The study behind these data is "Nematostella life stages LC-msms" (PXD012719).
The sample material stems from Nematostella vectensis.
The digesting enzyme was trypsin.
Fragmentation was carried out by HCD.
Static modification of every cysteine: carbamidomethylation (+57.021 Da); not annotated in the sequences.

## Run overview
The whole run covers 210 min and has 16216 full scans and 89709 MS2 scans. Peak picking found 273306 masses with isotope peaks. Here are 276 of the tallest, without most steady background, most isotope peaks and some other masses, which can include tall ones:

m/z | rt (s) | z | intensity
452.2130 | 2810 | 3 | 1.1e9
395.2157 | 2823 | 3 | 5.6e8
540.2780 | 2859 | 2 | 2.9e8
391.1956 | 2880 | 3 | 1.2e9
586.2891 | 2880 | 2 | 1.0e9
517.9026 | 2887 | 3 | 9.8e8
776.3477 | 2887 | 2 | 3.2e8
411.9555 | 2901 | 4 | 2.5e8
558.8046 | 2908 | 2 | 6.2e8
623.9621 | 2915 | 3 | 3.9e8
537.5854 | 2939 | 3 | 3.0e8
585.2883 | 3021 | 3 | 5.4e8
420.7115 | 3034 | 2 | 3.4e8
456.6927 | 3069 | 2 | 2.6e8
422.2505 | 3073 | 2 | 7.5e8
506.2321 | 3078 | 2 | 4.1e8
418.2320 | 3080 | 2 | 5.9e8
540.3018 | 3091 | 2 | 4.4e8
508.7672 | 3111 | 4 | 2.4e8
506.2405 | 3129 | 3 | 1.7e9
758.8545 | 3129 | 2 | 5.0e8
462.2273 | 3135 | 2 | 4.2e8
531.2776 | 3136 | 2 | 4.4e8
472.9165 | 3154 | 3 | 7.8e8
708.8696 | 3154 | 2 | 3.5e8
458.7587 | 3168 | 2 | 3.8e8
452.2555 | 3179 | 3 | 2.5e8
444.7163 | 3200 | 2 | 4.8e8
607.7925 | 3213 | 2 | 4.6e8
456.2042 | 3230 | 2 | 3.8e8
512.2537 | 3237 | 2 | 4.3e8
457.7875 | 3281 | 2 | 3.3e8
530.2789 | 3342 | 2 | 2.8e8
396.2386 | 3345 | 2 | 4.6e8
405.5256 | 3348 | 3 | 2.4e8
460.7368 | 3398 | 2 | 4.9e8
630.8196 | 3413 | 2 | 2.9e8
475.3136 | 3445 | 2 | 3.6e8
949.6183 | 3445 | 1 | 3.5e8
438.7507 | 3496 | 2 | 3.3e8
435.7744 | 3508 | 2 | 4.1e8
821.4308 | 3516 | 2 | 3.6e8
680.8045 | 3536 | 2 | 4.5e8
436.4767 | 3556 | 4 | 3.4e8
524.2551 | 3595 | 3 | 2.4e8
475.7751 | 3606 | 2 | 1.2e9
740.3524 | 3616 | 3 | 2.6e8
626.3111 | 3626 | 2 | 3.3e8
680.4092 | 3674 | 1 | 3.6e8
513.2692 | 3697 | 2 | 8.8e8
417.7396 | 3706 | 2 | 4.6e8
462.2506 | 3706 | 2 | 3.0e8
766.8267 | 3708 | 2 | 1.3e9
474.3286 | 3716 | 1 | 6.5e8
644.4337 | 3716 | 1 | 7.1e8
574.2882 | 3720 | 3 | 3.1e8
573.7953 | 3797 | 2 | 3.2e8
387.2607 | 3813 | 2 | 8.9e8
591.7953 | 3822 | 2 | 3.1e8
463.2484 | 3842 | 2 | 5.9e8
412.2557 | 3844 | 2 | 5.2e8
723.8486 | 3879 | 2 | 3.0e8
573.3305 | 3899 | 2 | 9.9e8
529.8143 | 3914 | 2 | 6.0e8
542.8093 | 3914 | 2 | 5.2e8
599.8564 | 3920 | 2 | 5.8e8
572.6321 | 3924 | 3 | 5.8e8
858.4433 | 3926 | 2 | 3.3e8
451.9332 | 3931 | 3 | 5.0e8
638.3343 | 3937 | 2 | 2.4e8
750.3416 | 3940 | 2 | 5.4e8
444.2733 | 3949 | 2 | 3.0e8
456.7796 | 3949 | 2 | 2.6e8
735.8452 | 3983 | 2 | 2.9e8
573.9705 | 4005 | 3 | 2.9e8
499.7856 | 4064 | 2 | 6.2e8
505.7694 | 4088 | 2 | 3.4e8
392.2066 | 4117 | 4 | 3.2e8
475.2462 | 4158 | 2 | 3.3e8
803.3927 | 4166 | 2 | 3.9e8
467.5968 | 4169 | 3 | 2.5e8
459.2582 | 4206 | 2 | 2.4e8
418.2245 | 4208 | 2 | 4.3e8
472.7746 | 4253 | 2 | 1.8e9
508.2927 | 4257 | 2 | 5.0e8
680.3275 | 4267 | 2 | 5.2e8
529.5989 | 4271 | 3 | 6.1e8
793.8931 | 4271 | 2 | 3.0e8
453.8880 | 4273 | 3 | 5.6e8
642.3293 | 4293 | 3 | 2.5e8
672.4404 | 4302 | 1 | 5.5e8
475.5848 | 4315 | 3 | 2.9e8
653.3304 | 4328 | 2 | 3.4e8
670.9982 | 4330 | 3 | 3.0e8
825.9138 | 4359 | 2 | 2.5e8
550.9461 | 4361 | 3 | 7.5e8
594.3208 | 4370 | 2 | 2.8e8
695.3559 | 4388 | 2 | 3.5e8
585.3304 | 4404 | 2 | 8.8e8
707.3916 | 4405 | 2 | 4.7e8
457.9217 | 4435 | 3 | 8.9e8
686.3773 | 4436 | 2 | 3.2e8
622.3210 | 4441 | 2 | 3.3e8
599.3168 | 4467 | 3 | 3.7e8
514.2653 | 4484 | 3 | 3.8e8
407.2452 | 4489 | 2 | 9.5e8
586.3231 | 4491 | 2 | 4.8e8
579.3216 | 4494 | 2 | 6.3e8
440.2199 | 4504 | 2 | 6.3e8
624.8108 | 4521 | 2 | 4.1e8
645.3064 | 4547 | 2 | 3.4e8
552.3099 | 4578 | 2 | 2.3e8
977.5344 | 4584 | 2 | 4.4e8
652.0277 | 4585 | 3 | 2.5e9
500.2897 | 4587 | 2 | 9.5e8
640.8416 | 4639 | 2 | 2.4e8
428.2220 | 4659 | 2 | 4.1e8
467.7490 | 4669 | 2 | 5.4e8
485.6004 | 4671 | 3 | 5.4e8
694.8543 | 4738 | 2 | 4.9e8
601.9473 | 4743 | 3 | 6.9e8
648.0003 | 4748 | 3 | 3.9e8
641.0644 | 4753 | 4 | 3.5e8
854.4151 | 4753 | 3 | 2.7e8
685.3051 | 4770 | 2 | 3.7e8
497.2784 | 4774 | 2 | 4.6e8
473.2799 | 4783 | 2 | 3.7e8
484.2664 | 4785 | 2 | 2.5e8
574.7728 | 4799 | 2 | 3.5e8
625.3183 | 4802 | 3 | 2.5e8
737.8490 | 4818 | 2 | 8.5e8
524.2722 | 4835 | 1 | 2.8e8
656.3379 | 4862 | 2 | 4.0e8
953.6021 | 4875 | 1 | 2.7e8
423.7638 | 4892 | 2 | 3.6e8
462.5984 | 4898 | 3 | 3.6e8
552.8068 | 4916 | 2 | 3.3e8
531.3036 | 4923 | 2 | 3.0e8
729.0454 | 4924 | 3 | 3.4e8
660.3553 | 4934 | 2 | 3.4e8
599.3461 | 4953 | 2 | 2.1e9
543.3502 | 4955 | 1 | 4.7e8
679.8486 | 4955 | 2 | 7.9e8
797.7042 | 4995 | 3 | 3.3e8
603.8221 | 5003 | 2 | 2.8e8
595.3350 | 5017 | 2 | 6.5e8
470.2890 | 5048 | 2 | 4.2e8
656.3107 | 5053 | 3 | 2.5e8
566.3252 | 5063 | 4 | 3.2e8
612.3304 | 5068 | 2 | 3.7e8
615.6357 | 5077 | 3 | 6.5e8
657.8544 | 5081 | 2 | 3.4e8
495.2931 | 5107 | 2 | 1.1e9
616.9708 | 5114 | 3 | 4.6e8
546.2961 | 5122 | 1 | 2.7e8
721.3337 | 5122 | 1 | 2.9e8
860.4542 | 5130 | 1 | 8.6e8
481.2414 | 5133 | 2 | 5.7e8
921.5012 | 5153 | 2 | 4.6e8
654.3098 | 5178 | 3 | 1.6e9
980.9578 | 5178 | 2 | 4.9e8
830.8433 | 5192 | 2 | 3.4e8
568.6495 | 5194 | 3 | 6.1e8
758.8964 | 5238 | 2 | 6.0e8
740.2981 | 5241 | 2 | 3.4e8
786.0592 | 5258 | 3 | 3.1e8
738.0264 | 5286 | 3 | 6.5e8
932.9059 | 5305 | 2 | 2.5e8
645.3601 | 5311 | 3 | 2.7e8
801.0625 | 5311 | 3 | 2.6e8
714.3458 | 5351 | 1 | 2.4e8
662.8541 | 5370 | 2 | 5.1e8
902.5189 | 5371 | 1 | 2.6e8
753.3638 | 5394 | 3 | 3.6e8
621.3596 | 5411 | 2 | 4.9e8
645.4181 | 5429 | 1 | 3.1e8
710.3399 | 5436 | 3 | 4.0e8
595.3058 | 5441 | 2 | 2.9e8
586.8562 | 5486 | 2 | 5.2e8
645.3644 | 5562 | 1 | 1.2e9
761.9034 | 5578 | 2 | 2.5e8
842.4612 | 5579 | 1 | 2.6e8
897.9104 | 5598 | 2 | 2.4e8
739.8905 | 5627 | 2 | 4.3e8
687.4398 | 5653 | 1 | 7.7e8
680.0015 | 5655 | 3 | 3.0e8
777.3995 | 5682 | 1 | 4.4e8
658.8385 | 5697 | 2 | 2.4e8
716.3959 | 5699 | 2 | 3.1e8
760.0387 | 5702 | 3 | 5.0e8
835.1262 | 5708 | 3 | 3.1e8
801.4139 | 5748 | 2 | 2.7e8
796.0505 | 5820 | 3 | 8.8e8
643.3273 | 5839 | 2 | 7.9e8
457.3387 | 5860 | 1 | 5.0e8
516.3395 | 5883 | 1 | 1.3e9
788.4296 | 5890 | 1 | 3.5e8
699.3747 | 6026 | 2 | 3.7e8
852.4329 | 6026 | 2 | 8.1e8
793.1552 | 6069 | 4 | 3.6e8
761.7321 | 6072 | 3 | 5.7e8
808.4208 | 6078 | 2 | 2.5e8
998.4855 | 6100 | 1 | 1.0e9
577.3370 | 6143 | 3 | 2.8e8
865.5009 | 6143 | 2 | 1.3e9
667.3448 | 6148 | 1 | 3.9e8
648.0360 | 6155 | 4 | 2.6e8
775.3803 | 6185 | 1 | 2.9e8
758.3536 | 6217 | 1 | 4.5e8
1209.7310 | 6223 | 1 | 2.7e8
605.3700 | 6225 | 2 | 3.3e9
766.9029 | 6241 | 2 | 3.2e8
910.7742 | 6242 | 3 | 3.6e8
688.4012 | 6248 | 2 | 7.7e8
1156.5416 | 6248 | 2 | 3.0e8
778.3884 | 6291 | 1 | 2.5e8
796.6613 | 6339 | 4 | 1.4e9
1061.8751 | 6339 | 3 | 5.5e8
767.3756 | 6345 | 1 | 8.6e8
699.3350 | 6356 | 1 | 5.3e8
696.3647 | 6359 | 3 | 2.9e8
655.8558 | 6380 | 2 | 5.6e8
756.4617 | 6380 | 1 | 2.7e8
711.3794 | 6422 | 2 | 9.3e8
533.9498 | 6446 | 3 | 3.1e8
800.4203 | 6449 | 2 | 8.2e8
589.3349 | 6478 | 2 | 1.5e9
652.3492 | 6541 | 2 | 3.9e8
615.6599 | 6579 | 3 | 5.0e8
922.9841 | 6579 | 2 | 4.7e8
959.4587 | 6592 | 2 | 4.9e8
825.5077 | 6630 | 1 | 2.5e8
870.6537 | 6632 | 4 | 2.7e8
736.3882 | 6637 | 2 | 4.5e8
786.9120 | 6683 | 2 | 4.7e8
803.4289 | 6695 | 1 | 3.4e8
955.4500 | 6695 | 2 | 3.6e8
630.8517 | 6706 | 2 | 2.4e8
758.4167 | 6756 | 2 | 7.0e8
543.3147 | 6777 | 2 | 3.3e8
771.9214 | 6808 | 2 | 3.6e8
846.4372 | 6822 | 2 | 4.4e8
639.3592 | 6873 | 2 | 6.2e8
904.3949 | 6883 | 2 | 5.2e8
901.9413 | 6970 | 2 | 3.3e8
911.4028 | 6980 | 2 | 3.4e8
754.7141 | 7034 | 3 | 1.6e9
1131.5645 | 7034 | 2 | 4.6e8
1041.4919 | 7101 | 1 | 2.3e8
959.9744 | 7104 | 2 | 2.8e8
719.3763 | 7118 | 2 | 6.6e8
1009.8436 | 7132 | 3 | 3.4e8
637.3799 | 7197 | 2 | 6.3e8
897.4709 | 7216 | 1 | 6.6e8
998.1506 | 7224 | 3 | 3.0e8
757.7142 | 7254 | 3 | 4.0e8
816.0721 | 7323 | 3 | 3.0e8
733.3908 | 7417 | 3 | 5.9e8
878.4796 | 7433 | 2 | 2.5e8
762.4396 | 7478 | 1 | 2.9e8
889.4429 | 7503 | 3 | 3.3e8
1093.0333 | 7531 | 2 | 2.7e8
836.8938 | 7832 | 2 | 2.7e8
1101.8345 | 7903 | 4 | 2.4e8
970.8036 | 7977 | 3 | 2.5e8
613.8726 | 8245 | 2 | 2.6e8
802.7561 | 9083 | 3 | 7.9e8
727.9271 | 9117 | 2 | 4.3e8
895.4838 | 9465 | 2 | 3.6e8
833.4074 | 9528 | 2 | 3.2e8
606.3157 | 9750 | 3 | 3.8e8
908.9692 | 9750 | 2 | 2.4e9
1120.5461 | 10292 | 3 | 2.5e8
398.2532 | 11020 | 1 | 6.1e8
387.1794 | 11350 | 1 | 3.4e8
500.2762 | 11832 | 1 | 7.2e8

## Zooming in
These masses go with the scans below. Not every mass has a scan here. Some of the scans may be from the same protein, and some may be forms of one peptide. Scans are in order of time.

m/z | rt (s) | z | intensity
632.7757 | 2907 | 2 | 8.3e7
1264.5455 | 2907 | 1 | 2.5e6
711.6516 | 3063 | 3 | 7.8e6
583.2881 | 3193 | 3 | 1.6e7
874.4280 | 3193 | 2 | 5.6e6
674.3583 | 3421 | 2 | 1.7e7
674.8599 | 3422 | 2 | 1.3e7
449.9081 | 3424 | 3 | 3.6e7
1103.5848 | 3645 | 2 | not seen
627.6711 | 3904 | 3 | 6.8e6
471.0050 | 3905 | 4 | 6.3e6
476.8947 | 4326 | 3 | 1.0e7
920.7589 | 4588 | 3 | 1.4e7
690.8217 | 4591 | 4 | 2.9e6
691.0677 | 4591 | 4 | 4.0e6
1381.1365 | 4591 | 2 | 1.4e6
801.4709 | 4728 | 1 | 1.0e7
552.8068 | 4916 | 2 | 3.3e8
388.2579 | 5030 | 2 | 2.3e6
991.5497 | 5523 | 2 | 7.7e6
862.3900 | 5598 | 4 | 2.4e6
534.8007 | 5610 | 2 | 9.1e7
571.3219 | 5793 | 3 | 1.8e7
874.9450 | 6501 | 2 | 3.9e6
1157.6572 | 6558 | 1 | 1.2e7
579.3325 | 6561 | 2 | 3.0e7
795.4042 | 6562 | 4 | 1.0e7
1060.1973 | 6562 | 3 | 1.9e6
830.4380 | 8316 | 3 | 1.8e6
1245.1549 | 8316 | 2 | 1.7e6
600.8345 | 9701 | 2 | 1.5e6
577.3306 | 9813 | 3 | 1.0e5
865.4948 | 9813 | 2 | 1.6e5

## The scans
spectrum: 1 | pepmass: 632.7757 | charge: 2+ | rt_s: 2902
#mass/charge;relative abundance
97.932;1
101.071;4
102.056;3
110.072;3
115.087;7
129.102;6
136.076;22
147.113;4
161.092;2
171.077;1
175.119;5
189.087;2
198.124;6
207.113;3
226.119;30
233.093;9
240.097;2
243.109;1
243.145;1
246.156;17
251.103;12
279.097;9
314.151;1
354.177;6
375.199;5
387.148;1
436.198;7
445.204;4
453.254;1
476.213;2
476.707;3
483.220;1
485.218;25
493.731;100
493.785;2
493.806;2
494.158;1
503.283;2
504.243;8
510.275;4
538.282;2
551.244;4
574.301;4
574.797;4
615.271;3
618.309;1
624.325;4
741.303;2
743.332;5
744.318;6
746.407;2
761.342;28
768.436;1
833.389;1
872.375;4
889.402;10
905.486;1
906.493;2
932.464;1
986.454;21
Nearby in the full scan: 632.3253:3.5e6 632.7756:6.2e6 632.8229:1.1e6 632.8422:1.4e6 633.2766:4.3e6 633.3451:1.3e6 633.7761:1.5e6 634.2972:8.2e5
Suggested sequence: YDPQQEEEAR
How sure: 0.99
Interpreted peaks: 493.731 -> y8^2+; 226.119 -> int. PQ; 761.342 -> y6; 485.218 -> y8-NH3^2+; 136.076 -> imm Y; 986.454 -> y8; 246.156 -> y2; 251.103 -> a2; 889.402 -> y7; 279.097 -> b2; 504.243 -> y4; 436.198 -> y7-H2O^2+; 744.318 -> y6-NH3; 198.124 -> int. PQ-CO; 354.177 -> int. PQQ; 175.119 -> y1; 375.199 -> y3; 743.332 -> y6-H2O; 872.375 -> y7-NH3; 445.204 -> y7^2+; 101.071 -> imm Q; 551.244 -> y9^2+; 102.056 -> imm E; 615.271 -> y5-H2O; 741.303 -> int. PQQEEE; 483.220 -> int. PQQE; 387.148 -> int. QEE

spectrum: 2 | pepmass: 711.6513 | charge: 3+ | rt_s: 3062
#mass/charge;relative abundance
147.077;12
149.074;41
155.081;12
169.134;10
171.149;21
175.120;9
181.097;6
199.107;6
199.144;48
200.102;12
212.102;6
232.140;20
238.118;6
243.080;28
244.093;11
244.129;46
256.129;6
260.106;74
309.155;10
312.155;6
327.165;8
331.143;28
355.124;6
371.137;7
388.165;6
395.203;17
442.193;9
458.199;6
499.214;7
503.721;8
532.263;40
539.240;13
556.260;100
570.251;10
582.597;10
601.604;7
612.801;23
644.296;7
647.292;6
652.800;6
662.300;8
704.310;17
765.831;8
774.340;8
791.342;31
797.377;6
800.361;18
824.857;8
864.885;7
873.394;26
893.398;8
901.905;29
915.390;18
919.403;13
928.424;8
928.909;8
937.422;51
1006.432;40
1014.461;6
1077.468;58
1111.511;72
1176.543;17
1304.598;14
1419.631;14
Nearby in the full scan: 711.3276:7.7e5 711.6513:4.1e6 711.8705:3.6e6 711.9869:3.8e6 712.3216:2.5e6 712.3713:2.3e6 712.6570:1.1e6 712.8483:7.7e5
Suggested sequence: MQAGPTQDQVASQSGDHYGR
How sure: 0.99
Interpreted peaks: 260.106 -> b2; 1077.468 -> y10; 937.422 -> y18^2+; 1006.432 -> y9; 532.263 -> y4; 791.342 -> y7; 901.905 -> y17^2+; 331.143 -> b3; 243.080 -> b2-NH3; 873.394 -> y16^2+; 232.140 -> y2; 1176.543 -> y11; 395.203 -> y3; 704.310 -> y6; 1419.631 -> y13; 1304.598 -> y12; 919.403 -> y8; 539.240 -> y10^2+; 200.102 -> int. QA; 155.081 -> int. GP; 244.093 -> int. QD; 309.155 -> int. PTQ-H2O; 570.251 -> int. PTQDQ; 175.120 -> y1; 442.193 -> int. PTQD; 928.424 -> y18-H2O^2+; 928.909 -> y18-NH3^2+; 893.398 -> y17-NH3^2+; 327.165 -> int. PTQ; 765.831 -> y14-NH3^2+; 503.721 -> y9^2+; 774.340 -> y14^2+; 864.885 -> y16-NH3^2+; 371.137 -> b4-NH3; 601.604 -> y17^3+; 238.118 -> int. GPT-H2O; 388.165 -> b4; 652.800 -> y12^2+; 181.097 -> int. PT-H2O; 199.107 -> int. PT; 256.129 -> int. GPT; 647.292 -> y5

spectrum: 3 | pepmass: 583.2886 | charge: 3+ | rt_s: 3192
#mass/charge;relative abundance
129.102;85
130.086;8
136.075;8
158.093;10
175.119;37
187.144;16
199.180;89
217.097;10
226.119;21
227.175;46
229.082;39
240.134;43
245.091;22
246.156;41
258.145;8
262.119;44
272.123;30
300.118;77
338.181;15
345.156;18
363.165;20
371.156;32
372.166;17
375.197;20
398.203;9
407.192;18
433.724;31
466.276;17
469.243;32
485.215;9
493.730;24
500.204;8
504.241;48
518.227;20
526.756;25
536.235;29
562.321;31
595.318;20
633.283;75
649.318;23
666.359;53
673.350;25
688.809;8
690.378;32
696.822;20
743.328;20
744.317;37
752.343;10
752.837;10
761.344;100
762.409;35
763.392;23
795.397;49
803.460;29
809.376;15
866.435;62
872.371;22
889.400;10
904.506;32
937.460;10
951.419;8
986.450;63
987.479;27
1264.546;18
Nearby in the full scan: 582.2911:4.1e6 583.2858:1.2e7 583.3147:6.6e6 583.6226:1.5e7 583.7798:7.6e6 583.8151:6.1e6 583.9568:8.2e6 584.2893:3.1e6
Against scan 1, the neutral mass is about 483.31 Da heavier. Shared peaks include that scan's y1, y2, y3, y4, y6, y7, y8 and y8^2+. Shifted by that mass: scan 1's b2 to 762.409 (b6 here).
Suggested sequence: ILEKYDPQQEEEAR
How sure: 0.99
Interpreted peaks: 761.344 -> y6; 199.180 -> a2; 633.283 -> y5; 986.450 -> y8; 504.241 -> y4; 227.175 -> b2; 240.134 -> int. EK-H2O; 246.156 -> y2; 744.317 -> y6-NH3; 175.119 -> y1; 762.409 -> b6; 536.235 -> int. EKYD; 493.730 -> y8^2+; 872.371 -> y7-NH3; 226.119 -> int. PQ; 696.822 -> y11^2+; 743.328 -> y6-H2O; 375.197 -> y3; 1264.546 -> y10; 407.192 -> int. KYD; 372.166 -> y6-H2O^2+; 809.376 -> y13-NH3^2+; 158.093 -> y1-NH3; 752.837 -> y12-NH3^2+; 889.400 -> y7; 752.343 -> y12-H2O^2+; 485.215 -> y8-NH3^2+; 258.145 -> int. EK; 136.075 -> imm Y

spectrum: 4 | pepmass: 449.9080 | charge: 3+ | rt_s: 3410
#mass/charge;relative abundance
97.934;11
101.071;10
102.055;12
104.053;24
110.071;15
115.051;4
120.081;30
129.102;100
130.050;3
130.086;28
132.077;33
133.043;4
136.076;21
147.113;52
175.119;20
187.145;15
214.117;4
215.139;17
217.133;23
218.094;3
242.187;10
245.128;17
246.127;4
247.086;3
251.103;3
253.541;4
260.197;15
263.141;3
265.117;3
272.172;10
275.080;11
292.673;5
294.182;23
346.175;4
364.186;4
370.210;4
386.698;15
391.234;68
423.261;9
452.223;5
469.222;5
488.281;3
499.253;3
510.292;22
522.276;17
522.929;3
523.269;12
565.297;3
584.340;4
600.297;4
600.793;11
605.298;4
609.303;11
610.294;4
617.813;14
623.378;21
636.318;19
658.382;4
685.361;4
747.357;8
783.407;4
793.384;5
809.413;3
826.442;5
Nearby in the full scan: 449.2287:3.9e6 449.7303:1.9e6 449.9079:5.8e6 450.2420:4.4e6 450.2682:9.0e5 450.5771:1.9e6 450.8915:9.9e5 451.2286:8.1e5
Suggested sequence: IKVNEQNMPFK
How sure: 0.99
Interpreted peaks: 129.102 -> y1-H2O; 391.234 -> y3; 147.113 -> y1; 120.081 -> imm F; 130.086 -> y1-NH3; 104.053 -> imm M; 294.182 -> y2; 636.318 -> y5; 522.276 -> y4; 617.813 -> y10^2+; 102.055 -> imm E; 609.303 -> y10-NH3^2+; 242.187 -> b2; 101.071 -> imm Q; 747.357 -> y6-NH3; 292.673 -> b5^2+; 826.442 -> b7; 584.340 -> b5; 809.413 -> b7-NH3

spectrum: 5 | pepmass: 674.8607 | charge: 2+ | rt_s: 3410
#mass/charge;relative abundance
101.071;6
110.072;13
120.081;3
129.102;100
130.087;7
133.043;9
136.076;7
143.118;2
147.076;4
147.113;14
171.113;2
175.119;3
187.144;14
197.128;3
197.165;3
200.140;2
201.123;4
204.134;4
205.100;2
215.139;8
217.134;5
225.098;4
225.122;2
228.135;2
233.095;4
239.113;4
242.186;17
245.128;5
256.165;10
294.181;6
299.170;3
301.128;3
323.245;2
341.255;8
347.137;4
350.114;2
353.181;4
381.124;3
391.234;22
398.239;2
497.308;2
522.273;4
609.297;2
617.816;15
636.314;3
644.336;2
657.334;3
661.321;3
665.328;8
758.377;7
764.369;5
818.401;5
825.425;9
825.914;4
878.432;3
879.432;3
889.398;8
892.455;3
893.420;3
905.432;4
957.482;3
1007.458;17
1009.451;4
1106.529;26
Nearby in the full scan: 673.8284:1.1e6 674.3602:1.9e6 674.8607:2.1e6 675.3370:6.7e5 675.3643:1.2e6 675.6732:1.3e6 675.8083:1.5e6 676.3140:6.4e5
Suggested sequence: IKVNEQNMPFK as its M+1 isotope
How sure: 0.99
Interpreted peaks: 129.102 -> y1-H2O; 1106.529 -> y9; 391.234 -> y3; 1007.458 -> y8; 242.186 -> b2; 617.816 -> y10^2+; 147.113 -> y1; 341.255 -> b3; 130.087 -> y1-NH3; 294.181 -> y2; 101.071 -> imm Q; 764.369 -> y6; 522.273 -> y4; 893.420 -> y7; 957.482 -> b8; 120.081 -> imm F; 636.314 -> y5; 323.245 -> b3-H2O; 609.297 -> y10-NH3^2+

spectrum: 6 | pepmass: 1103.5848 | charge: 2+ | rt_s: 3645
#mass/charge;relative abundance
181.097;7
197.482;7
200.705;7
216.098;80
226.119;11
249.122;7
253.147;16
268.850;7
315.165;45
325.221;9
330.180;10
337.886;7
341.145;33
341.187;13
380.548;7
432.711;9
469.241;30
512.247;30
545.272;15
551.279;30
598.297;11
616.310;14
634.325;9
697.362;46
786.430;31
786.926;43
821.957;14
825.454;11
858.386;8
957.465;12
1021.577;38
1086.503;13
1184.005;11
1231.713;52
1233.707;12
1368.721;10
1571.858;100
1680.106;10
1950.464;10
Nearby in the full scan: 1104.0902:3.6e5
Suggested sequence: SQVFTAPNEPLPVKPSTAHGK as its M+1 isotope
How sure: 0.90
Interpreted peaks: 1571.858 -> y15; 216.098 -> b2; 1231.713 -> y12; 697.362 -> y7; 315.165 -> b3; 786.926 -> y15^2+ M+1; 1021.577 -> y10; 341.145 -> int. PNE; 786.430 -> y15^2+; 551.279 -> int. PNEPL; 545.272 -> b5-H2O; 616.310 -> b6-H2O; 821.957 -> y16^2+; 341.187 -> y3; 825.454 -> y8; 325.221 -> int. PVK; 634.325 -> b6; 249.122 -> int. FT

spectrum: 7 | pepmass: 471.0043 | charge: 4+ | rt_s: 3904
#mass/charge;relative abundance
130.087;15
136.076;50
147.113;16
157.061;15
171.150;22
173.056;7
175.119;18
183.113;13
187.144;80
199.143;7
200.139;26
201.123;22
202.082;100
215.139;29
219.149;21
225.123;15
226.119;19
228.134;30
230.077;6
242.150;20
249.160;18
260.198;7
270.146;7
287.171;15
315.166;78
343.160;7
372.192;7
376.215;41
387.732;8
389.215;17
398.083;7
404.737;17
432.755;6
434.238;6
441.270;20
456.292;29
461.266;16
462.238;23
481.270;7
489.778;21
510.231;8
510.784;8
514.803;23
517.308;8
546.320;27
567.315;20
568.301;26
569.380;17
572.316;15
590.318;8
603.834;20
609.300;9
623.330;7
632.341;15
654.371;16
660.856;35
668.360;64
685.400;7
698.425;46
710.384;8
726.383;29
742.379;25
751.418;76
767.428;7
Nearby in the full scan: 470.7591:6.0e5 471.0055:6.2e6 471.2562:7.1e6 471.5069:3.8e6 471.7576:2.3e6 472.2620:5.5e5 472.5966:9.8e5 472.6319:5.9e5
Suggested sequence: SNIFVGGDLNLPHKGNAK
How sure: 0.99
Interpreted peaks: 202.082 -> b2; 315.166 -> b3; 751.418 -> y7; 376.215 -> y7^2+; 660.856 -> y13^2+; 228.134 -> int. NI; 546.320 -> y10^2+; 200.139 -> y2-H2O; 462.238 -> b4; 201.123 -> y2-NH3; 489.778 -> y9^2+; 603.834 -> y11^2+; 389.215 -> y4; 654.371 -> y6; 147.113 -> y1; 287.171 -> a3; 632.341 -> y12^2+; 130.087 -> y1-NH3; 517.308 -> y5; 710.384 -> y14^2+; 173.056 -> int. GD; 372.192 -> y4-NH3; 623.330 -> y12-H2O^2+; 481.270 -> y9-NH3^2+; 343.160 -> int. DLN; 434.238 -> a4; 230.077 -> int. GGD; 432.755 -> y8^2+

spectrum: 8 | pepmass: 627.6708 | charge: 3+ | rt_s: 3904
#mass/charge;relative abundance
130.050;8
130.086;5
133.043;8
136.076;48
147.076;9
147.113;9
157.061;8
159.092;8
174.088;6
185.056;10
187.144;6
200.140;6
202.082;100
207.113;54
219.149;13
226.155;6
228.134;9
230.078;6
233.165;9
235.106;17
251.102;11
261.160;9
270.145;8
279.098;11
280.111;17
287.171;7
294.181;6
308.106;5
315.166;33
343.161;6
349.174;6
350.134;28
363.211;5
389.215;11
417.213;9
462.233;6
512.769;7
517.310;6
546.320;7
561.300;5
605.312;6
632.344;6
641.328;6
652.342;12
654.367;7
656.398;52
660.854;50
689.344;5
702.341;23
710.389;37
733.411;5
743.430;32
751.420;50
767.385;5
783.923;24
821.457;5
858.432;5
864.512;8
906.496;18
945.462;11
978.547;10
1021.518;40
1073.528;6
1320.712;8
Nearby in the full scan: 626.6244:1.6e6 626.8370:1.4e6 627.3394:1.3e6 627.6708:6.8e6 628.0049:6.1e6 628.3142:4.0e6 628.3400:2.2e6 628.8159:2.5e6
The same neutral mass as scan 7, at another charge and at about the same time. Recurring here: that scan's y4, y5, y6, y7, y10^2+, y12^2+, y13^2+ and y14^2+.
Suggested sequence: SNIFVGGDLNLPHKGNAK
How sure: 0.99
Interpreted peaks: 202.082 -> b2; 751.420 -> y7; 660.854 -> y13^2+; 710.389 -> y14^2+; 315.166 -> b3; 783.923 -> y15^2+; 652.342 -> y13-NH3^2+; 389.215 -> y4; 185.056 -> b2-NH3; 978.547 -> y9; 228.134 -> int. NI; 147.113 -> y1; 261.160 -> int. IF; 233.165 -> int. IF-CO; 1320.712 -> y13; 864.512 -> y8; 546.320 -> y10^2+; 287.171 -> a3; 654.367 -> y6; 517.310 -> y5; 462.233 -> b4; 174.088 -> a2; 230.078 -> int. GGD; 632.344 -> y12^2+; 605.312 -> int. PHKGNA; 343.161 -> int. DLN; 200.140 -> y2-H2O; 363.211 -> int. PHK; 561.300 -> b5; 130.086 -> y1-NH3

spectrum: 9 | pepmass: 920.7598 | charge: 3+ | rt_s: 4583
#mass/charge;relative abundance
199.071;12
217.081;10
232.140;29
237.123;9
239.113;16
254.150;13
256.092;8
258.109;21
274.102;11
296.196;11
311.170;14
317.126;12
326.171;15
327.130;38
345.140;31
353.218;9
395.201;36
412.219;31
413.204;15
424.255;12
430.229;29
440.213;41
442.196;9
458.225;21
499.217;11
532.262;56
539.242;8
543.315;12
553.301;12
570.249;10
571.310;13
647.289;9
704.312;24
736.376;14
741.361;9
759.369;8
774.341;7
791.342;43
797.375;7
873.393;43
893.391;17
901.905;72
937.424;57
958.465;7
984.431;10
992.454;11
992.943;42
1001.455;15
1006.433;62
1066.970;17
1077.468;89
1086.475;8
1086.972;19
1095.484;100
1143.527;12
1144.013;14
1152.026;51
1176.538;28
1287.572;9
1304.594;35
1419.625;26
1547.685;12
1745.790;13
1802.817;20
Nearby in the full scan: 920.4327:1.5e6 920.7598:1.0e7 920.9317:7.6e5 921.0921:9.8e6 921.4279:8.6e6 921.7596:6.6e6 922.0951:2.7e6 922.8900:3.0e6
Against scan 2, the neutral mass is about 627.33 Da heavier. Shared peaks include that scan's y10^2+, y11, y12, y13, y14^2+, y16^2+, y17^2+ and y18^2+. Shifted by that mass: that scan's b3 to 958.465 (b10 here).
Suggested sequence: AGESILGMQAGPTQDQVASQSGDHYGR
How sure: 0.99
Interpreted peaks: 1095.484 -> y21^2+; 1077.468 -> y10; 901.905 -> y17^2+; 1006.433 -> y9; 937.424 -> y18^2+; 532.262 -> y4; 1152.026 -> y22^2+; 791.342 -> y7; 873.393 -> y16^2+; 992.943 -> y19-NH3^2+; 440.213 -> b5-H2O; 327.130 -> b4-H2O; 395.201 -> y3; 1304.594 -> y12; 345.140 -> b4; 430.229 -> a5; 232.140 -> y2; 1176.538 -> y11; 1419.625 -> y13; 704.312 -> y6; 258.109 -> b3; 458.225 -> b5; 1802.817 -> y17; 1086.972 -> y21-NH3^2+; 1066.970 -> y20^2+; 893.391 -> y17-NH3^2+; 1001.455 -> y19^2+; 1745.790 -> y16; 571.310 -> b6; 553.301 -> b6-H2O; 317.126 -> int. GMQ; 199.071 -> int. ES-H2O; 543.315 -> a6; 1547.685 -> y14; 992.454 -> y19-H2O^2+; 274.102 -> int. GES; 217.081 -> int. ES; 570.249 -> int. PTQDQ; 647.289 -> y5; 442.196 -> int. PTQD; 741.361 -> b8-H2O; 1287.572 -> y12-NH3; 539.242 -> y10^2+; 1086.475 -> y21-H2O^2+; 759.369 -> b8; 256.092 -> int. GES-H2O; 958.465 -> b10; 774.341 -> y14^2+

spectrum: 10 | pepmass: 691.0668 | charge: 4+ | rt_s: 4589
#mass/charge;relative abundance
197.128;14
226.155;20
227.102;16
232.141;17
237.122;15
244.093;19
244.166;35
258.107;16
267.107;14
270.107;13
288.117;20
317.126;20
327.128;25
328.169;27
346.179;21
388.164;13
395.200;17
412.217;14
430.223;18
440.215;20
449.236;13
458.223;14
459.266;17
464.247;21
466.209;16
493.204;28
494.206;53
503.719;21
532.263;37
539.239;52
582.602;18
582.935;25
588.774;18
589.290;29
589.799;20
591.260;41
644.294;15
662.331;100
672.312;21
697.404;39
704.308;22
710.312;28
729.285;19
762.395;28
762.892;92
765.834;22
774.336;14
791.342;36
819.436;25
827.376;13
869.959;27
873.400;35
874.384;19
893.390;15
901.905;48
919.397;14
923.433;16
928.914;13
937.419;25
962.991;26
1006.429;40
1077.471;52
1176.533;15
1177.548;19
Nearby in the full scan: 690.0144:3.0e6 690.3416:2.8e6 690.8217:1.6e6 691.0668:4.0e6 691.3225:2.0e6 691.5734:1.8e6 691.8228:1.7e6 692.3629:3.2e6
Against scan 9, the neutral mass is about 0.98 Da heavier. The peaks in common include scan 9's y9, y10, y10^2+, y11, y14^2+, y16^2+, y17^2+ and y18^2+.
Suggested sequence: AGESILGMQ(+0.98)AGPTQDQVASQSGDHYGR
How sure: 0.65
Alternatives: AGESILGMQAGPTQDQVASQSGDHYGR as its M+1 isotope, probability 0.20
The 1 Da shift has two readings: isotope or deamidation.
Interpreted peaks, taking the likeliest candidate: 1077.471 -> y10; 539.239 -> y10^2+; 901.905 -> y17^2+; 1006.429 -> y9; 532.263 -> y4; 791.342 -> y7; 873.400 -> y16^2+; 710.312 -> y13^2+; 582.935 -> y16^3+ M+1; 327.128 -> b4-H2O; 937.419 -> y18^2+; 765.834 -> y14-NH3^2+; 704.308 -> y6; 503.719 -> y9^2+; 440.215 -> b5-H2O; 582.602 -> y16^3+; 588.774 -> y11^2+; 232.141 -> y2; 395.200 -> y3; 258.107 -> b3; 893.390 -> y17-NH3^2+; 1176.533 -> y11; 644.294 -> y12-NH3^2+; 919.397 -> y8; 774.336 -> y14^2+; 458.223 -> b5; 928.914 -> y18-NH3^2+

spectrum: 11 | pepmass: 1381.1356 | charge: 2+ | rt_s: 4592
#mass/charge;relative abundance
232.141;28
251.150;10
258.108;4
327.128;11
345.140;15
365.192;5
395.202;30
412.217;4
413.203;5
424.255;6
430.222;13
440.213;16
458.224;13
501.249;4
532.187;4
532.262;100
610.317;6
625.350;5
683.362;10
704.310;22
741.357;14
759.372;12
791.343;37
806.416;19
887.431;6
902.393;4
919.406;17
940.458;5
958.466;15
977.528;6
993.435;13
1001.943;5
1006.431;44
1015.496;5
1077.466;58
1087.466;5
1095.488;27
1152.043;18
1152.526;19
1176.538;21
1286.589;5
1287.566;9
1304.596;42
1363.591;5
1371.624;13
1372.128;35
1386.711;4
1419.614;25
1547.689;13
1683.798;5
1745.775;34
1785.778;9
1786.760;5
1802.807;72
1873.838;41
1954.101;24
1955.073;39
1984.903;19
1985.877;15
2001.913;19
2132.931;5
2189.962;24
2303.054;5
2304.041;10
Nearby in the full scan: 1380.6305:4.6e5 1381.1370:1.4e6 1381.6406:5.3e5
Suggested sequence: AGESILGMQAGPTQDQVASQSGDHYGR as its M+1 isotope
How sure: 0.99
Interpreted peaks: 532.262 -> y4; 1802.807 -> y17; 1077.466 -> y10; 1006.431 -> y9; 1304.596 -> y12; 1873.838 -> y18; 791.343 -> y7; 1372.128 -> precursor-NH3^2+; 1745.775 -> y16; 395.202 -> y3; 232.141 -> y2; 1095.488 -> y21^2+; 1419.614 -> y13; 2189.962 -> y21; 704.310 -> y6; 1176.538 -> y11; 2001.913 -> y19; 919.406 -> y8; 440.213 -> b5-H2O; 958.466 -> b10; 345.140 -> b4; 741.357 -> b8-H2O; 1371.624 -> precursor-H2O^2+; 458.224 -> b5; 1547.689 -> y14; 759.372 -> b8; 327.128 -> b4-H2O; 2304.041 -> y22 M+1; 1287.566 -> y12-NH3; 1785.778 -> y17-NH3; 887.431 -> b9; 610.317 -> b7-H2O; 1286.589 -> y12-H2O; 2303.054 -> y22; 940.458 -> b10-H2O; 1015.496 -> b11; 2132.931 -> y20; 1683.798 -> b17; 258.108 -> b3

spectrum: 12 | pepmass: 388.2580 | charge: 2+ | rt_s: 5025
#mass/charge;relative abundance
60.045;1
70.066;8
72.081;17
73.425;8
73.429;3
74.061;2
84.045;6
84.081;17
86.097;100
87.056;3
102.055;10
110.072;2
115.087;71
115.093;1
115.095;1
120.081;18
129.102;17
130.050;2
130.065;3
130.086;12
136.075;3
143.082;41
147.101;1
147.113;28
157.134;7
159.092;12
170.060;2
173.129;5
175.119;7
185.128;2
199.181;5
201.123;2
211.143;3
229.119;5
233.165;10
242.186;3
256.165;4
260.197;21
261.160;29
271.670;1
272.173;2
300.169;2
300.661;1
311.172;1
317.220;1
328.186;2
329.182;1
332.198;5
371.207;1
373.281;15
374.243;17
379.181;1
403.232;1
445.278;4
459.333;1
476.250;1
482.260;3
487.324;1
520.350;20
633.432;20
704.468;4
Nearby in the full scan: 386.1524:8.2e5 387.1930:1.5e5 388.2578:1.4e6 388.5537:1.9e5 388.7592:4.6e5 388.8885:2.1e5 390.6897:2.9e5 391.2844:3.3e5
Suggested sequence: AALFLIK
How sure: 0.99
Interpreted peaks: 86.097 -> imm L/I; 115.087 -> a2; 143.082 -> b2; 261.160 -> int. LF; 147.113 -> y1; 260.197 -> y2; 633.432 -> y5; 520.350 -> y4; 120.081 -> imm F; 374.243 -> int. LFL; 129.102 -> y1-H2O; 84.081 -> imm K-NH3; 373.281 -> y3; 130.086 -> y1-NH3; 233.165 -> int. LF-CO; 157.134 -> int. AL-CO; 332.198 -> int. ALF; 256.165 -> b3; 704.468 -> y6; 445.278 -> int. ALFL; 242.186 -> y2-H2O; 185.128 -> int. AL; 317.220 -> y5^2+; 487.324 -> int. LFLI; 403.232 -> b4

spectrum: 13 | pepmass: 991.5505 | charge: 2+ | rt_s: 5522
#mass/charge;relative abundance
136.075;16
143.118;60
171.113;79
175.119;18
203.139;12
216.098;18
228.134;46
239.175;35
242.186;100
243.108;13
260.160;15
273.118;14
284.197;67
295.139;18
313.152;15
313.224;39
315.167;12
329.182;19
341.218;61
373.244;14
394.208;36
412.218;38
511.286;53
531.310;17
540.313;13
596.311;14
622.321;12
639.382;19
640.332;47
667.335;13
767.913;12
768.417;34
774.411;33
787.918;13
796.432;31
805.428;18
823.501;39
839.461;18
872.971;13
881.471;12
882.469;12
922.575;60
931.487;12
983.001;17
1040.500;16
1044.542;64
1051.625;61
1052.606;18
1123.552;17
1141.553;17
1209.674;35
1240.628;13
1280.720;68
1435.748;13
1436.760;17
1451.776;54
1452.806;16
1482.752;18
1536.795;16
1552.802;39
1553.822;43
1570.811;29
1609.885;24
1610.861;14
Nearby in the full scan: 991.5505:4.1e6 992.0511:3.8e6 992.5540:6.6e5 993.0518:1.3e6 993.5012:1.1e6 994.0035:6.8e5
Suggested sequence: GLLKPGGTVVEGTAGNTGIGLA
How sure: 0.99
Interpreted peaks: 242.186 -> int. LK; 171.113 -> b2; 1280.720 -> b14; 284.197 -> b3; 1051.625 -> b11; 341.218 -> int. GIGL; 922.575 -> b10; 143.118 -> a2; 1451.776 -> b16; 511.286 -> int. PGGTVV; 228.134 -> int. GIG; 823.501 -> b9; 412.218 -> int. PGGTV; 1209.674 -> b13; 768.417 -> b17-NH3^2+; 796.432 -> b18-H2O^2+; 1570.811 -> y18; 329.182 -> int. TGIG; 805.428 -> b18^2+; 216.098 -> int. NT; 531.310 -> y6; 313.152 -> int. PGGT; 260.160 -> y3; 273.118 -> int. GNT; 373.244 -> y4; 243.108 -> int. AGN; 931.487 -> y11; 203.139 -> y2; 315.167 -> int. GGTV; 767.913 -> b17-H2O^2+; 881.471 -> b20-H2O^2+

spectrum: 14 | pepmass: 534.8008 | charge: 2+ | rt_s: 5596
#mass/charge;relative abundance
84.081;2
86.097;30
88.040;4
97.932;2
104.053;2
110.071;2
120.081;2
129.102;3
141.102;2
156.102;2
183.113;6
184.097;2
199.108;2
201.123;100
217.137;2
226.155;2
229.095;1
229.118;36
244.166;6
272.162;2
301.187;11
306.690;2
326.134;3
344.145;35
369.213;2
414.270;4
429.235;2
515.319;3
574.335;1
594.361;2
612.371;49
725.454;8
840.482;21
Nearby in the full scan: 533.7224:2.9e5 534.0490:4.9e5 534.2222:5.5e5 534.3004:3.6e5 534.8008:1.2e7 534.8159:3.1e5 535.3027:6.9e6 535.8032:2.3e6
Suggested sequence: DLDIPTLGPK
How sure: 0.99
Interpreted peaks: 201.123 -> a2; 612.371 -> y6; 229.118 -> b2; 344.145 -> b3; 86.097 -> imm L/I; 840.482 -> y8; 301.187 -> y3; 725.454 -> y7; 244.166 -> y2; 414.270 -> y4; 88.040 -> a1; 129.102 -> y1-H2O; 515.319 -> y5; 326.134 -> b3-H2O; 594.361 -> y6-H2O; 199.108 -> int. PT; 226.155 -> y2-H2O; 369.213 -> int. PTLG; 272.162 -> int. TLG; 306.690 -> y6^2+; 84.081 -> imm K-NH3

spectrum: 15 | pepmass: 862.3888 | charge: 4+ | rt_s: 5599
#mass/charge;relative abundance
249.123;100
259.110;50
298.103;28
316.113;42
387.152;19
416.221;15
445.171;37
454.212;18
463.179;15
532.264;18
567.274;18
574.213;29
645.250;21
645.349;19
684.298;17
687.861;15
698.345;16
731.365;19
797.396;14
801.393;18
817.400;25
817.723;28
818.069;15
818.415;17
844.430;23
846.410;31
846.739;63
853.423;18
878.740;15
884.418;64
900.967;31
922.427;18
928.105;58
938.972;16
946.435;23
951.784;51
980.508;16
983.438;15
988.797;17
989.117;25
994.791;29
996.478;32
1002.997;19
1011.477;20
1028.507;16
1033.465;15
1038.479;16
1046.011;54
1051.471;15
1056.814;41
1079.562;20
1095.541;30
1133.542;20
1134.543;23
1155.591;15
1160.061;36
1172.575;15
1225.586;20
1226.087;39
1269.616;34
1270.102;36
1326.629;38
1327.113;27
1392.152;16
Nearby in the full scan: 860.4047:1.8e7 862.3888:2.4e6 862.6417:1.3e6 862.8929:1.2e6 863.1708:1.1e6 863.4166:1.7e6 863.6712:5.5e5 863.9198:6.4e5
Suggested sequence: EFGEEAMN(+0.98)SMEVSQEEKDKLHAQLTECFK as its M+1 isotope
How sure: 0.70
Alternatives: EFGEEAMNSMEVSQEEKDKLHAQLTECFK as its M+2 isotope, probability 0.20
The 1 Da shift has two readings: isotope or deamidation.
Interpreted peaks, taking the likeliest candidate: 249.123 -> a2; 846.739 -> y21^3+ M+1; 1046.011 -> y17^2+; 259.110 -> b2-H2O; 316.113 -> int. GEE; 1226.087 -> y20^2+ M+1; 1326.629 -> y22^2+; 445.171 -> b4-H2O; 1160.061 -> y19^2+; 996.478 -> y8; 846.410 -> y21^3+; 1095.541 -> y18^2+; 574.213 -> b5-H2O; 298.103 -> int. GEE-H2O; 817.400 -> y20^3+; 1134.543 -> y9 M+1; 645.250 -> b6-H2O; 1225.586 -> y20^2+; 1133.542 -> y9; 387.152 -> int. QEE; 454.212 -> y3; 567.274 -> y9^2+; 684.298 -> y5; 1392.152 -> y23^2+; 463.179 -> b4; 687.861 -> y11^2+; 416.221 -> y10^3+; 1051.471 -> b27^3+; 797.396 -> y6

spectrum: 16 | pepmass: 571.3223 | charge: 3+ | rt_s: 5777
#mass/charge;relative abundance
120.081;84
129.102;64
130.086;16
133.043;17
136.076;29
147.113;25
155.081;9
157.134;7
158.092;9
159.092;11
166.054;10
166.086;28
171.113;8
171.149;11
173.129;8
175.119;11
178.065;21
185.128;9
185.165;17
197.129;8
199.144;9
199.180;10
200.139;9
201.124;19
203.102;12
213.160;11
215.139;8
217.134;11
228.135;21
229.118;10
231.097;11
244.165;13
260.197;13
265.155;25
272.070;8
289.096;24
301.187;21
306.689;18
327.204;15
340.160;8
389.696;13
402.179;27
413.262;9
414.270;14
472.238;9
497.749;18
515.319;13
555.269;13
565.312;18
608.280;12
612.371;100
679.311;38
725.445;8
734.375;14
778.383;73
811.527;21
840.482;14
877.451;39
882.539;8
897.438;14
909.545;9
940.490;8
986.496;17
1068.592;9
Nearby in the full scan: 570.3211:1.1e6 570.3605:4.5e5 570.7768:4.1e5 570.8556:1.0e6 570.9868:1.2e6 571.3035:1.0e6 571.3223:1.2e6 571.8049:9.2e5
Suggested sequence: CQLIKDLDIPTLGPK as its M+1 isotope
How sure: 0.99
Interpreted peaks: 612.371 -> y6; 129.102 -> y1-H2O; 402.179 -> b3; 147.113 -> y1; 289.096 -> b2; 301.187 -> y3; 565.312 -> precursor-NH3^3+; 306.689 -> y6^2+; 986.496 -> b8; 133.043 -> a1; 130.086 -> y1-NH3; 414.270 -> y4; 840.482 -> y8; 244.165 -> y2; 515.319 -> y5; 472.238 -> int. KDLD; 1068.592 -> y10; 272.070 -> b2-NH3

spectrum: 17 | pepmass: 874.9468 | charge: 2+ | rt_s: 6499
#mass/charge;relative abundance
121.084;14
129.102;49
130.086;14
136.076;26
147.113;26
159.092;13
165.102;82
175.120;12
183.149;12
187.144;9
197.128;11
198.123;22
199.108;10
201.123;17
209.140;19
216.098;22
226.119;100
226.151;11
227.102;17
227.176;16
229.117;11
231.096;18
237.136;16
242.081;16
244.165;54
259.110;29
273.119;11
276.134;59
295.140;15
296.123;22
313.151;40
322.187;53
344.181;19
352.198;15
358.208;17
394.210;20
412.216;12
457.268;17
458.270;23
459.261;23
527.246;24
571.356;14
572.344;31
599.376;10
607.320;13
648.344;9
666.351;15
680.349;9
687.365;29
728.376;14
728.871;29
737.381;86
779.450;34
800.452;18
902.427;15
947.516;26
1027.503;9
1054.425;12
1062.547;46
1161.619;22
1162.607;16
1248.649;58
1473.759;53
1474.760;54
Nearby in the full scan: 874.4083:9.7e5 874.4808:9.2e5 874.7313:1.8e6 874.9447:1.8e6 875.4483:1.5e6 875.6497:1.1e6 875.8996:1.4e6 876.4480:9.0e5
Suggested sequence: FQPQSVDFLDITNPK
How sure: 0.99
Interpreted peaks: 737.381 -> y13^2+; 276.134 -> b2; 1248.649 -> y11; 244.165 -> y2; 1474.760 -> y13 M+1; 1473.759 -> y13; 129.102 -> y1-H2O; 1062.547 -> y9; 313.151 -> int. PQS; 572.344 -> y5; 728.871 -> y13-NH3^2+; 687.365 -> y6; 259.110 -> b2-NH3; 947.516 -> y8; 147.113 -> y1; 527.246 -> int. PQSVD; 459.261 -> y4; 1161.619 -> y10; 800.452 -> y7; 358.208 -> y3; 295.140 -> int. PQS-H2O; 728.376 -> y13-H2O^2+; 130.086 -> y1-NH3; 412.216 -> int. PQSV; 680.349 -> y12-NH3^2+

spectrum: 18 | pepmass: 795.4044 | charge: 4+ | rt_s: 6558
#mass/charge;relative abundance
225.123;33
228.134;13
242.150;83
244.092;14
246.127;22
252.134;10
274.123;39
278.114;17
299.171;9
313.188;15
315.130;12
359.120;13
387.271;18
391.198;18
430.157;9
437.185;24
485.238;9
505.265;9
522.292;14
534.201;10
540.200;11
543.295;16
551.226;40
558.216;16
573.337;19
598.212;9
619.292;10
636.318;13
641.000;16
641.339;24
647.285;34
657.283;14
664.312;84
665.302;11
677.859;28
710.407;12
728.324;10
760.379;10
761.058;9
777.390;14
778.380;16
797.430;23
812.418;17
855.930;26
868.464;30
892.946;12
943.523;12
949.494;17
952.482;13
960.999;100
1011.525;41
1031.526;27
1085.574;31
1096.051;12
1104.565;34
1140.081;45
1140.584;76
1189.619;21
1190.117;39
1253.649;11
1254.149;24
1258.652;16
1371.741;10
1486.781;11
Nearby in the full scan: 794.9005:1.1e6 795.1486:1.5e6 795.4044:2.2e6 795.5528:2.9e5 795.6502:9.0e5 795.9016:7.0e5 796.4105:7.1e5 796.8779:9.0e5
Suggested sequence: LQAGDDAGAVAWTPISHDLNLYASHADIVR as its M+2 isotope
How sure: 0.99
Interpreted peaks: 960.999 -> y17^2+; 242.150 -> b2; 1140.584 -> y20^2+ M+1; 1140.081 -> y20^2+; 1011.525 -> y18^2+; 1190.117 -> y21^2+ M+1; 1104.565 -> y19^2+; 225.123 -> b2-NH3; 868.464 -> y8; 677.859 -> y12-NH3^2+; 1031.526 -> y9; 855.930 -> y15^2+; 641.339 -> y17^3+ M+1; 1254.149 -> y23^2+ M+1; 797.430 -> y7; 1189.619 -> y21^2+; 573.337 -> y5; 387.271 -> y3; 391.198 -> int. NLY; 812.418 -> y14^2+; 641.000 -> y17^3+; 1258.652 -> y11; 313.188 -> b3; 244.092 -> int. AGD; 359.120 -> int. AGDD; 228.134 -> int. LN; 952.482 -> y17-NH3^2+; 315.130 -> int. DAGA; 1096.051 -> y19-NH3^2+; 1253.649 -> y23^2+; 1486.781 -> y13; 1371.741 -> y12; 728.324 -> b8; 485.238 -> b5; 299.171 -> int. AGAV

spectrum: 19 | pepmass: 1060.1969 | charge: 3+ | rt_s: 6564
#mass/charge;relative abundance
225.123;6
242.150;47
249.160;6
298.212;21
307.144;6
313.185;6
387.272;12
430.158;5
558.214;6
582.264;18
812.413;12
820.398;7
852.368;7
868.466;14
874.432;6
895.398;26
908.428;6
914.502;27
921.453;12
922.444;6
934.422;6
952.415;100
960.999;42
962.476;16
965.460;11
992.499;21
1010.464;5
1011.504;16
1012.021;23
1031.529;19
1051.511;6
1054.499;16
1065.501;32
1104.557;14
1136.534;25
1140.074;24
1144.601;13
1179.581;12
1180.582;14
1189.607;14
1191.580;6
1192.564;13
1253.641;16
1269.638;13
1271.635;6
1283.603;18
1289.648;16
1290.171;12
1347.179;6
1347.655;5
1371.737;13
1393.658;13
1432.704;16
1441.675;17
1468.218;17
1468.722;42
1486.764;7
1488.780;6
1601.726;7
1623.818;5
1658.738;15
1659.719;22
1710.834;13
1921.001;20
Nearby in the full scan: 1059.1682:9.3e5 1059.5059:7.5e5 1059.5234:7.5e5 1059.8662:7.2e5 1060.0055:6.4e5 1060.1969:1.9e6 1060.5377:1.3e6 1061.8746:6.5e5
Suggested sequence: LQAGDDAGAVAWTPISHDLNLYASHADIVR as its M+2 isotope
How sure: 0.99
Interpreted peaks: 242.150 -> b2; 960.999 -> y17^2+; 1468.722 -> y28^2+ M+1; 1140.074 -> y20^2+; 1921.001 -> y17; 1031.529 -> y9; 1468.218 -> y28^2+; 1011.504 -> y18^2+; 1432.704 -> y27^2+; 1253.641 -> y23^2+; 1104.557 -> y19^2+; 868.466 -> y8; 1189.607 -> y21^2+; 1371.737 -> y12; 1710.834 -> y15; 1144.601 -> y10; 812.413 -> y14^2+; 387.272 -> y3; 1486.764 -> y13; 313.185 -> b3; 225.123 -> b2-NH3; 1623.818 -> y14

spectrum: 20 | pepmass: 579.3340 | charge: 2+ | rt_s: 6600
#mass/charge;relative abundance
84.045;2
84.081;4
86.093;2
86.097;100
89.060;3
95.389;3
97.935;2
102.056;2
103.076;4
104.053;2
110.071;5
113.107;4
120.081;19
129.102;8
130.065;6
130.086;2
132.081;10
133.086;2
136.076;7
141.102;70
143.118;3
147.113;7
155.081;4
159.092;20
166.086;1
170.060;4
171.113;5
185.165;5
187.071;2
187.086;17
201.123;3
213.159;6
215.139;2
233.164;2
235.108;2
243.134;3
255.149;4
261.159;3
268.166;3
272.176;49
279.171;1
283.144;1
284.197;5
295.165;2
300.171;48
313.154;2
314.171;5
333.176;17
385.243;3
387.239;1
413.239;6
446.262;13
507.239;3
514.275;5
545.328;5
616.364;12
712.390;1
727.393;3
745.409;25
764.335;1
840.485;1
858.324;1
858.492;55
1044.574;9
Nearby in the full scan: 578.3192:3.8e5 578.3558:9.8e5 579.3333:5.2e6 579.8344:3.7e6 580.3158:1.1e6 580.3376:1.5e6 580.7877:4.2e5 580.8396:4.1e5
Suggested sequence: IWIEAVLGEK
How sure: 0.99
Interpreted peaks: 86.097 -> imm L/I; 858.492 -> y8; 272.176 -> a2; 300.171 -> b2; 745.409 -> y7; 159.092 -> imm W; 333.176 -> y3; 446.262 -> y4; 616.364 -> y6; 1044.574 -> y9; 129.102 -> y1-H2O; 147.113 -> y1; 413.239 -> int. IEAV; 213.159 -> int. VL; 314.171 -> int. IEA; 185.165 -> int. VL-CO; 171.113 -> int. AV; 284.197 -> int. AVL; 514.275 -> y9-NH3^2+; 545.328 -> y5; 84.081 -> imm K-NH3; 243.134 -> int. IE; 143.118 -> int. AV-CO; 727.393 -> y7-H2O; 102.056 -> imm E; 215.139 -> int. IE-CO; 187.071 -> int. GE; 84.045 -> imm E-H2O; 130.086 -> y1-NH3; 840.485 -> y8-H2O

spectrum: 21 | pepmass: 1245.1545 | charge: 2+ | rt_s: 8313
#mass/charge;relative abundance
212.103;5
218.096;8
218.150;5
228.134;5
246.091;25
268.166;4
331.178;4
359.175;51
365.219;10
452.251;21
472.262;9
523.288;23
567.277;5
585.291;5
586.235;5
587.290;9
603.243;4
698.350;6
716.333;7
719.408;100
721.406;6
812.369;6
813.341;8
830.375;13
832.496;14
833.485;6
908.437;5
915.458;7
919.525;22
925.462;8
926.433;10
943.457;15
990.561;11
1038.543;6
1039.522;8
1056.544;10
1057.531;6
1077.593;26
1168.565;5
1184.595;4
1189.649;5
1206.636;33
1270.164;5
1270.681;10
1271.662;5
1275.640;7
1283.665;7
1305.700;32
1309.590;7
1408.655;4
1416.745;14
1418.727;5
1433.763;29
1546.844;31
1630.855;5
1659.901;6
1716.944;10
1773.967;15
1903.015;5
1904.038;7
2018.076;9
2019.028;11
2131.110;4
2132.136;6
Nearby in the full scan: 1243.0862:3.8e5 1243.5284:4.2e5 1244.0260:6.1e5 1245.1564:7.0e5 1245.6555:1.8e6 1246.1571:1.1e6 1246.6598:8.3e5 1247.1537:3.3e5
Suggested sequence: NMLLDEGGLLQVESASLPVASFAK
How sure: 0.99
Interpreted peaks: 719.408 -> y7; 359.175 -> b3; 1206.636 -> y12; 1305.700 -> y13; 1546.844 -> y15; 1433.763 -> y14; 1077.593 -> y11; 246.091 -> b2; 523.288 -> y5; 919.525 -> y9; 452.251 -> y4; 1773.967 -> y18; 943.457 -> b9; 1416.745 -> y14-NH3; 832.496 -> y8; 830.375 -> b8; 990.561 -> y10; 1056.544 -> b10; 365.219 -> y3; 926.433 -> b9-NH3; 1716.944 -> y17; 472.262 -> b4; 587.290 -> b5; 218.096 -> a2; 1039.522 -> b10-NH3; 813.341 -> b8-NH3; 1283.665 -> b12; 915.458 -> a9; 716.333 -> b6; 812.369 -> b8-H2O; 1903.015 -> y19; 228.134 -> int. QV; 218.150 -> y2; 1184.595 -> b11; 331.178 -> a3; 268.166 -> int. PVA; 2131.110 -> y21

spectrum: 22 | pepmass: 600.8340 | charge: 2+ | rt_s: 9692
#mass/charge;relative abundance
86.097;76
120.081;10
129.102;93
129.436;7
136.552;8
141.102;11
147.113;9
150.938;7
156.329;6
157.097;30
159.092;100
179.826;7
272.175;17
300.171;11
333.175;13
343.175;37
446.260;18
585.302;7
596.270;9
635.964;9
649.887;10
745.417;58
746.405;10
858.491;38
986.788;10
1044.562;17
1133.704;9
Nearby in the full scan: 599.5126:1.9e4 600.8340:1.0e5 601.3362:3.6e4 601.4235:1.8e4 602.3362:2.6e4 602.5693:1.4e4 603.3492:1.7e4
Relative to scan 20, this peptide measures about 43.00 Da heavier. The peaks in common include scan 20's y1, y3, y4, y8 and y9. Moved by the same mass: scan 20's b2 to 343.175.
Suggested sequence: (+43.01)-IWIEAVLGEK
How sure: 0.85
Interpreted peaks: 159.092 -> imm W; 129.102 -> a1; 86.097 -> imm L/I; 858.491 -> y8; 343.175 -> b2; 157.097 -> b1; 446.260 -> y4; 1044.562 -> y9; 333.175 -> y3; 300.171 -> y6-NH3^2+; 147.113 -> y1; 585.302 -> b4

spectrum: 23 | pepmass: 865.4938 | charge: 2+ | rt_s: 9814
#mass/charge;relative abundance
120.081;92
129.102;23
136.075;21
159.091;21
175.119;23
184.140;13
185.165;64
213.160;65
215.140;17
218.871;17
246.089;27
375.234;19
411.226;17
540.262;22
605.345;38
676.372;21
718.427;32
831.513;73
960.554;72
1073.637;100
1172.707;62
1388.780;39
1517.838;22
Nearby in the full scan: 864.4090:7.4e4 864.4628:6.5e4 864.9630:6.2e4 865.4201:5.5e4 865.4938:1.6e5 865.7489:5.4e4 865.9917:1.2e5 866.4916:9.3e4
Suggested sequence: LVESEVLEILMVLSR
How sure: 0.99
Interpreted peaks: 1073.637 -> y9; 831.513 -> y7; 960.554 -> y8; 213.160 -> b2; 185.165 -> a2; 1172.707 -> y10; 1388.780 -> y12; 605.345 -> y5; 718.427 -> y6; 175.119 -> y1; 540.262 -> b5-H2O; 375.234 -> y3; 411.226 -> b4-H2O

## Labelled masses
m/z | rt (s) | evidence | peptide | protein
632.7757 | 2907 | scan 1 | YDPQQEEEAR | Myophilin-like protein (A7RWR1)
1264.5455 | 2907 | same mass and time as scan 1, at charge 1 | YDPQQEEEAR | Myophilin-like protein (A7RWR1)
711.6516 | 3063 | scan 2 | MQAGPTQDQVASQSGDHYGR | Myophilin-like protein (A7RWR1)
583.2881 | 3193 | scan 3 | ILEKYDPQQEEEAR | Myophilin-like protein (A7RWR1)
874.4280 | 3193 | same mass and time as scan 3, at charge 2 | ILEKYDPQQEEEAR | Myophilin-like protein (A7RWR1)
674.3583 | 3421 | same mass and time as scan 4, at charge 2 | IKVNEQNMPFK | Myophilin-like protein (A7RWR1)
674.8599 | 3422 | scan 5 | IKVNEQNMPFK as its M+1 isotope | Myophilin-like protein (A7RWR1)
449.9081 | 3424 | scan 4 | IKVNEQNMPFK | Myophilin-like protein (A7RWR1)
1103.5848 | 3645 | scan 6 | SQVFTAPNEPLPVKPSTAHGK as its M+1 isotope | Microtubule-associated protein Jupiter (A7SLR0)
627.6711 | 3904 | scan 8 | SNIFVGGDLNLPHKGNAK | Microtubule-associated protein Jupiter (A7SLR0)
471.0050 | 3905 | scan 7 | SNIFVGGDLNLPHKGNAK | Microtubule-associated protein Jupiter (A7SLR0)
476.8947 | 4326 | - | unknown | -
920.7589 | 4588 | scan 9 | AGESILGMQAGPTQDQVASQSGDHYGR | Myophilin-like protein (A7RWR1)
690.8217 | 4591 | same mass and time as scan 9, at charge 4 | AGESILGMQAGPTQDQVASQSGDHYGR | Myophilin-like protein (A7RWR1)
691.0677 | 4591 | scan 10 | AGESILGMQ(+0.98)AGPTQDQVASQSGDHYGR (uncertain) | Myophilin-like protein (A7RWR1)
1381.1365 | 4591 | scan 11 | AGESILGMQAGPTQDQVASQSGDHYGR as its M+1 isotope | Myophilin-like protein (A7RWR1)
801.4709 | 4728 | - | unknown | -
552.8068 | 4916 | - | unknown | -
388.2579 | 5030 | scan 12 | AALFLIK | Cysteine synthase 1 (A7SH12)
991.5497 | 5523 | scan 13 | GLLKPGGTVVEGTAGNTGIGLA | Cysteine synthase 1 (A7SH12)
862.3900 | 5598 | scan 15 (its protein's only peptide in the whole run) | EFGEEAMN(+0.98)SMEVSQEEKDKLHAQLTECFK as its M+1 isotope (uncertain) | Nudix hydrolase domain-containing protein (A7SXK7) (rests on one peptide)
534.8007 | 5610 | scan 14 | DLDIPTLGPK | Myophilin-like protein (A7RWR1)
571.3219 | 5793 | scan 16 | CQLIKDLDIPTLGPK as its M+1 isotope | Myophilin-like protein (A7RWR1)
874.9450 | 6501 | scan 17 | FQPQSVDFLDITNPK | Ubiquitin fusion degradation protein 1 homolog (A7SET4)
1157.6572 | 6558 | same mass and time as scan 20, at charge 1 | IWIEAVLGEK | Myophilin-like protein (A7RWR1)
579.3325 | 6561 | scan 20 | IWIEAVLGEK | Myophilin-like protein (A7RWR1)
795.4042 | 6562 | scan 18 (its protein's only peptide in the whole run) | LQAGDDAGAVAWTPISHDLNLYASHADIVR as its M+2 isotope | Nudix hydrolase domain-containing protein (A7SXK7) (rests on one peptide)
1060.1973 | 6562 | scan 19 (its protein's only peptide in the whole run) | LQAGDDAGAVAWTPISHDLNLYASHADIVR as its M+2 isotope | Nudix hydrolase domain-containing protein (A7SXK7) (rests on one peptide)
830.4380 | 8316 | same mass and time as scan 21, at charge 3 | NMLLDEGGLLQVESASLPVASFAK | Ubiquitin fusion degradation protein 1 homolog (A7SET4)
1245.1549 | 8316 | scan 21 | NMLLDEGGLLQVESASLPVASFAK | Ubiquitin fusion degradation protein 1 homolog (A7SET4)
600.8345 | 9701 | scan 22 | (+43.01)-IWIEAVLGEK | Myophilin-like protein (A7RWR1)
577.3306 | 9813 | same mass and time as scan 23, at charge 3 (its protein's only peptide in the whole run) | LVESEVLEILMVLSR | Protein unc-45 homolog B (A7T5P6) (rests on one peptide)
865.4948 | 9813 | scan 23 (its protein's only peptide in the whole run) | LVESEVLEILMVLSR | Protein unc-45 homolog B (A7T5P6) (rests on one peptide)

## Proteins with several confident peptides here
- Scans 1, 2, 3, 4, 5, 9, 10, 11, 14, 16, 20 and 22: 8 peptides of Myophilin-like protein (NEMVEDRAFT_v1g203298, A7RWR1). These scans cover residues 18-41, 73-83, 131-145 and 161-187 of its 196 residues.
- Scans 6, 7 and 8: 2 peptides of Microtubule-associated protein Jupiter (NEMVEDRAFT_v1g246076, A7SLR0). These scans cover residues 100-117 and 126-146 of its 180 residues.
- Scans 12 and 13: 2 peptides of Cysteine synthase 1 (NEMVEDRAFT_v1g118014, A7SH12). These scans cover residues 43-49 and 55-76 of its 206 residues.
- Scans 15, 18 and 19: 2 peptides of Nudix hydrolase domain-containing protein (NEMVEDRAFT_v1g136849, A7SXK7). These scans cover residues 173-201 and 242-271 of its 281 residues.
- Scans 17 and 21: 2 peptides of Ubiquitin fusion degradation protein 1 homolog (NEMVEDRAFT_v1g189007, A7SET4). These scans cover residues 95-133 of its 305 residues.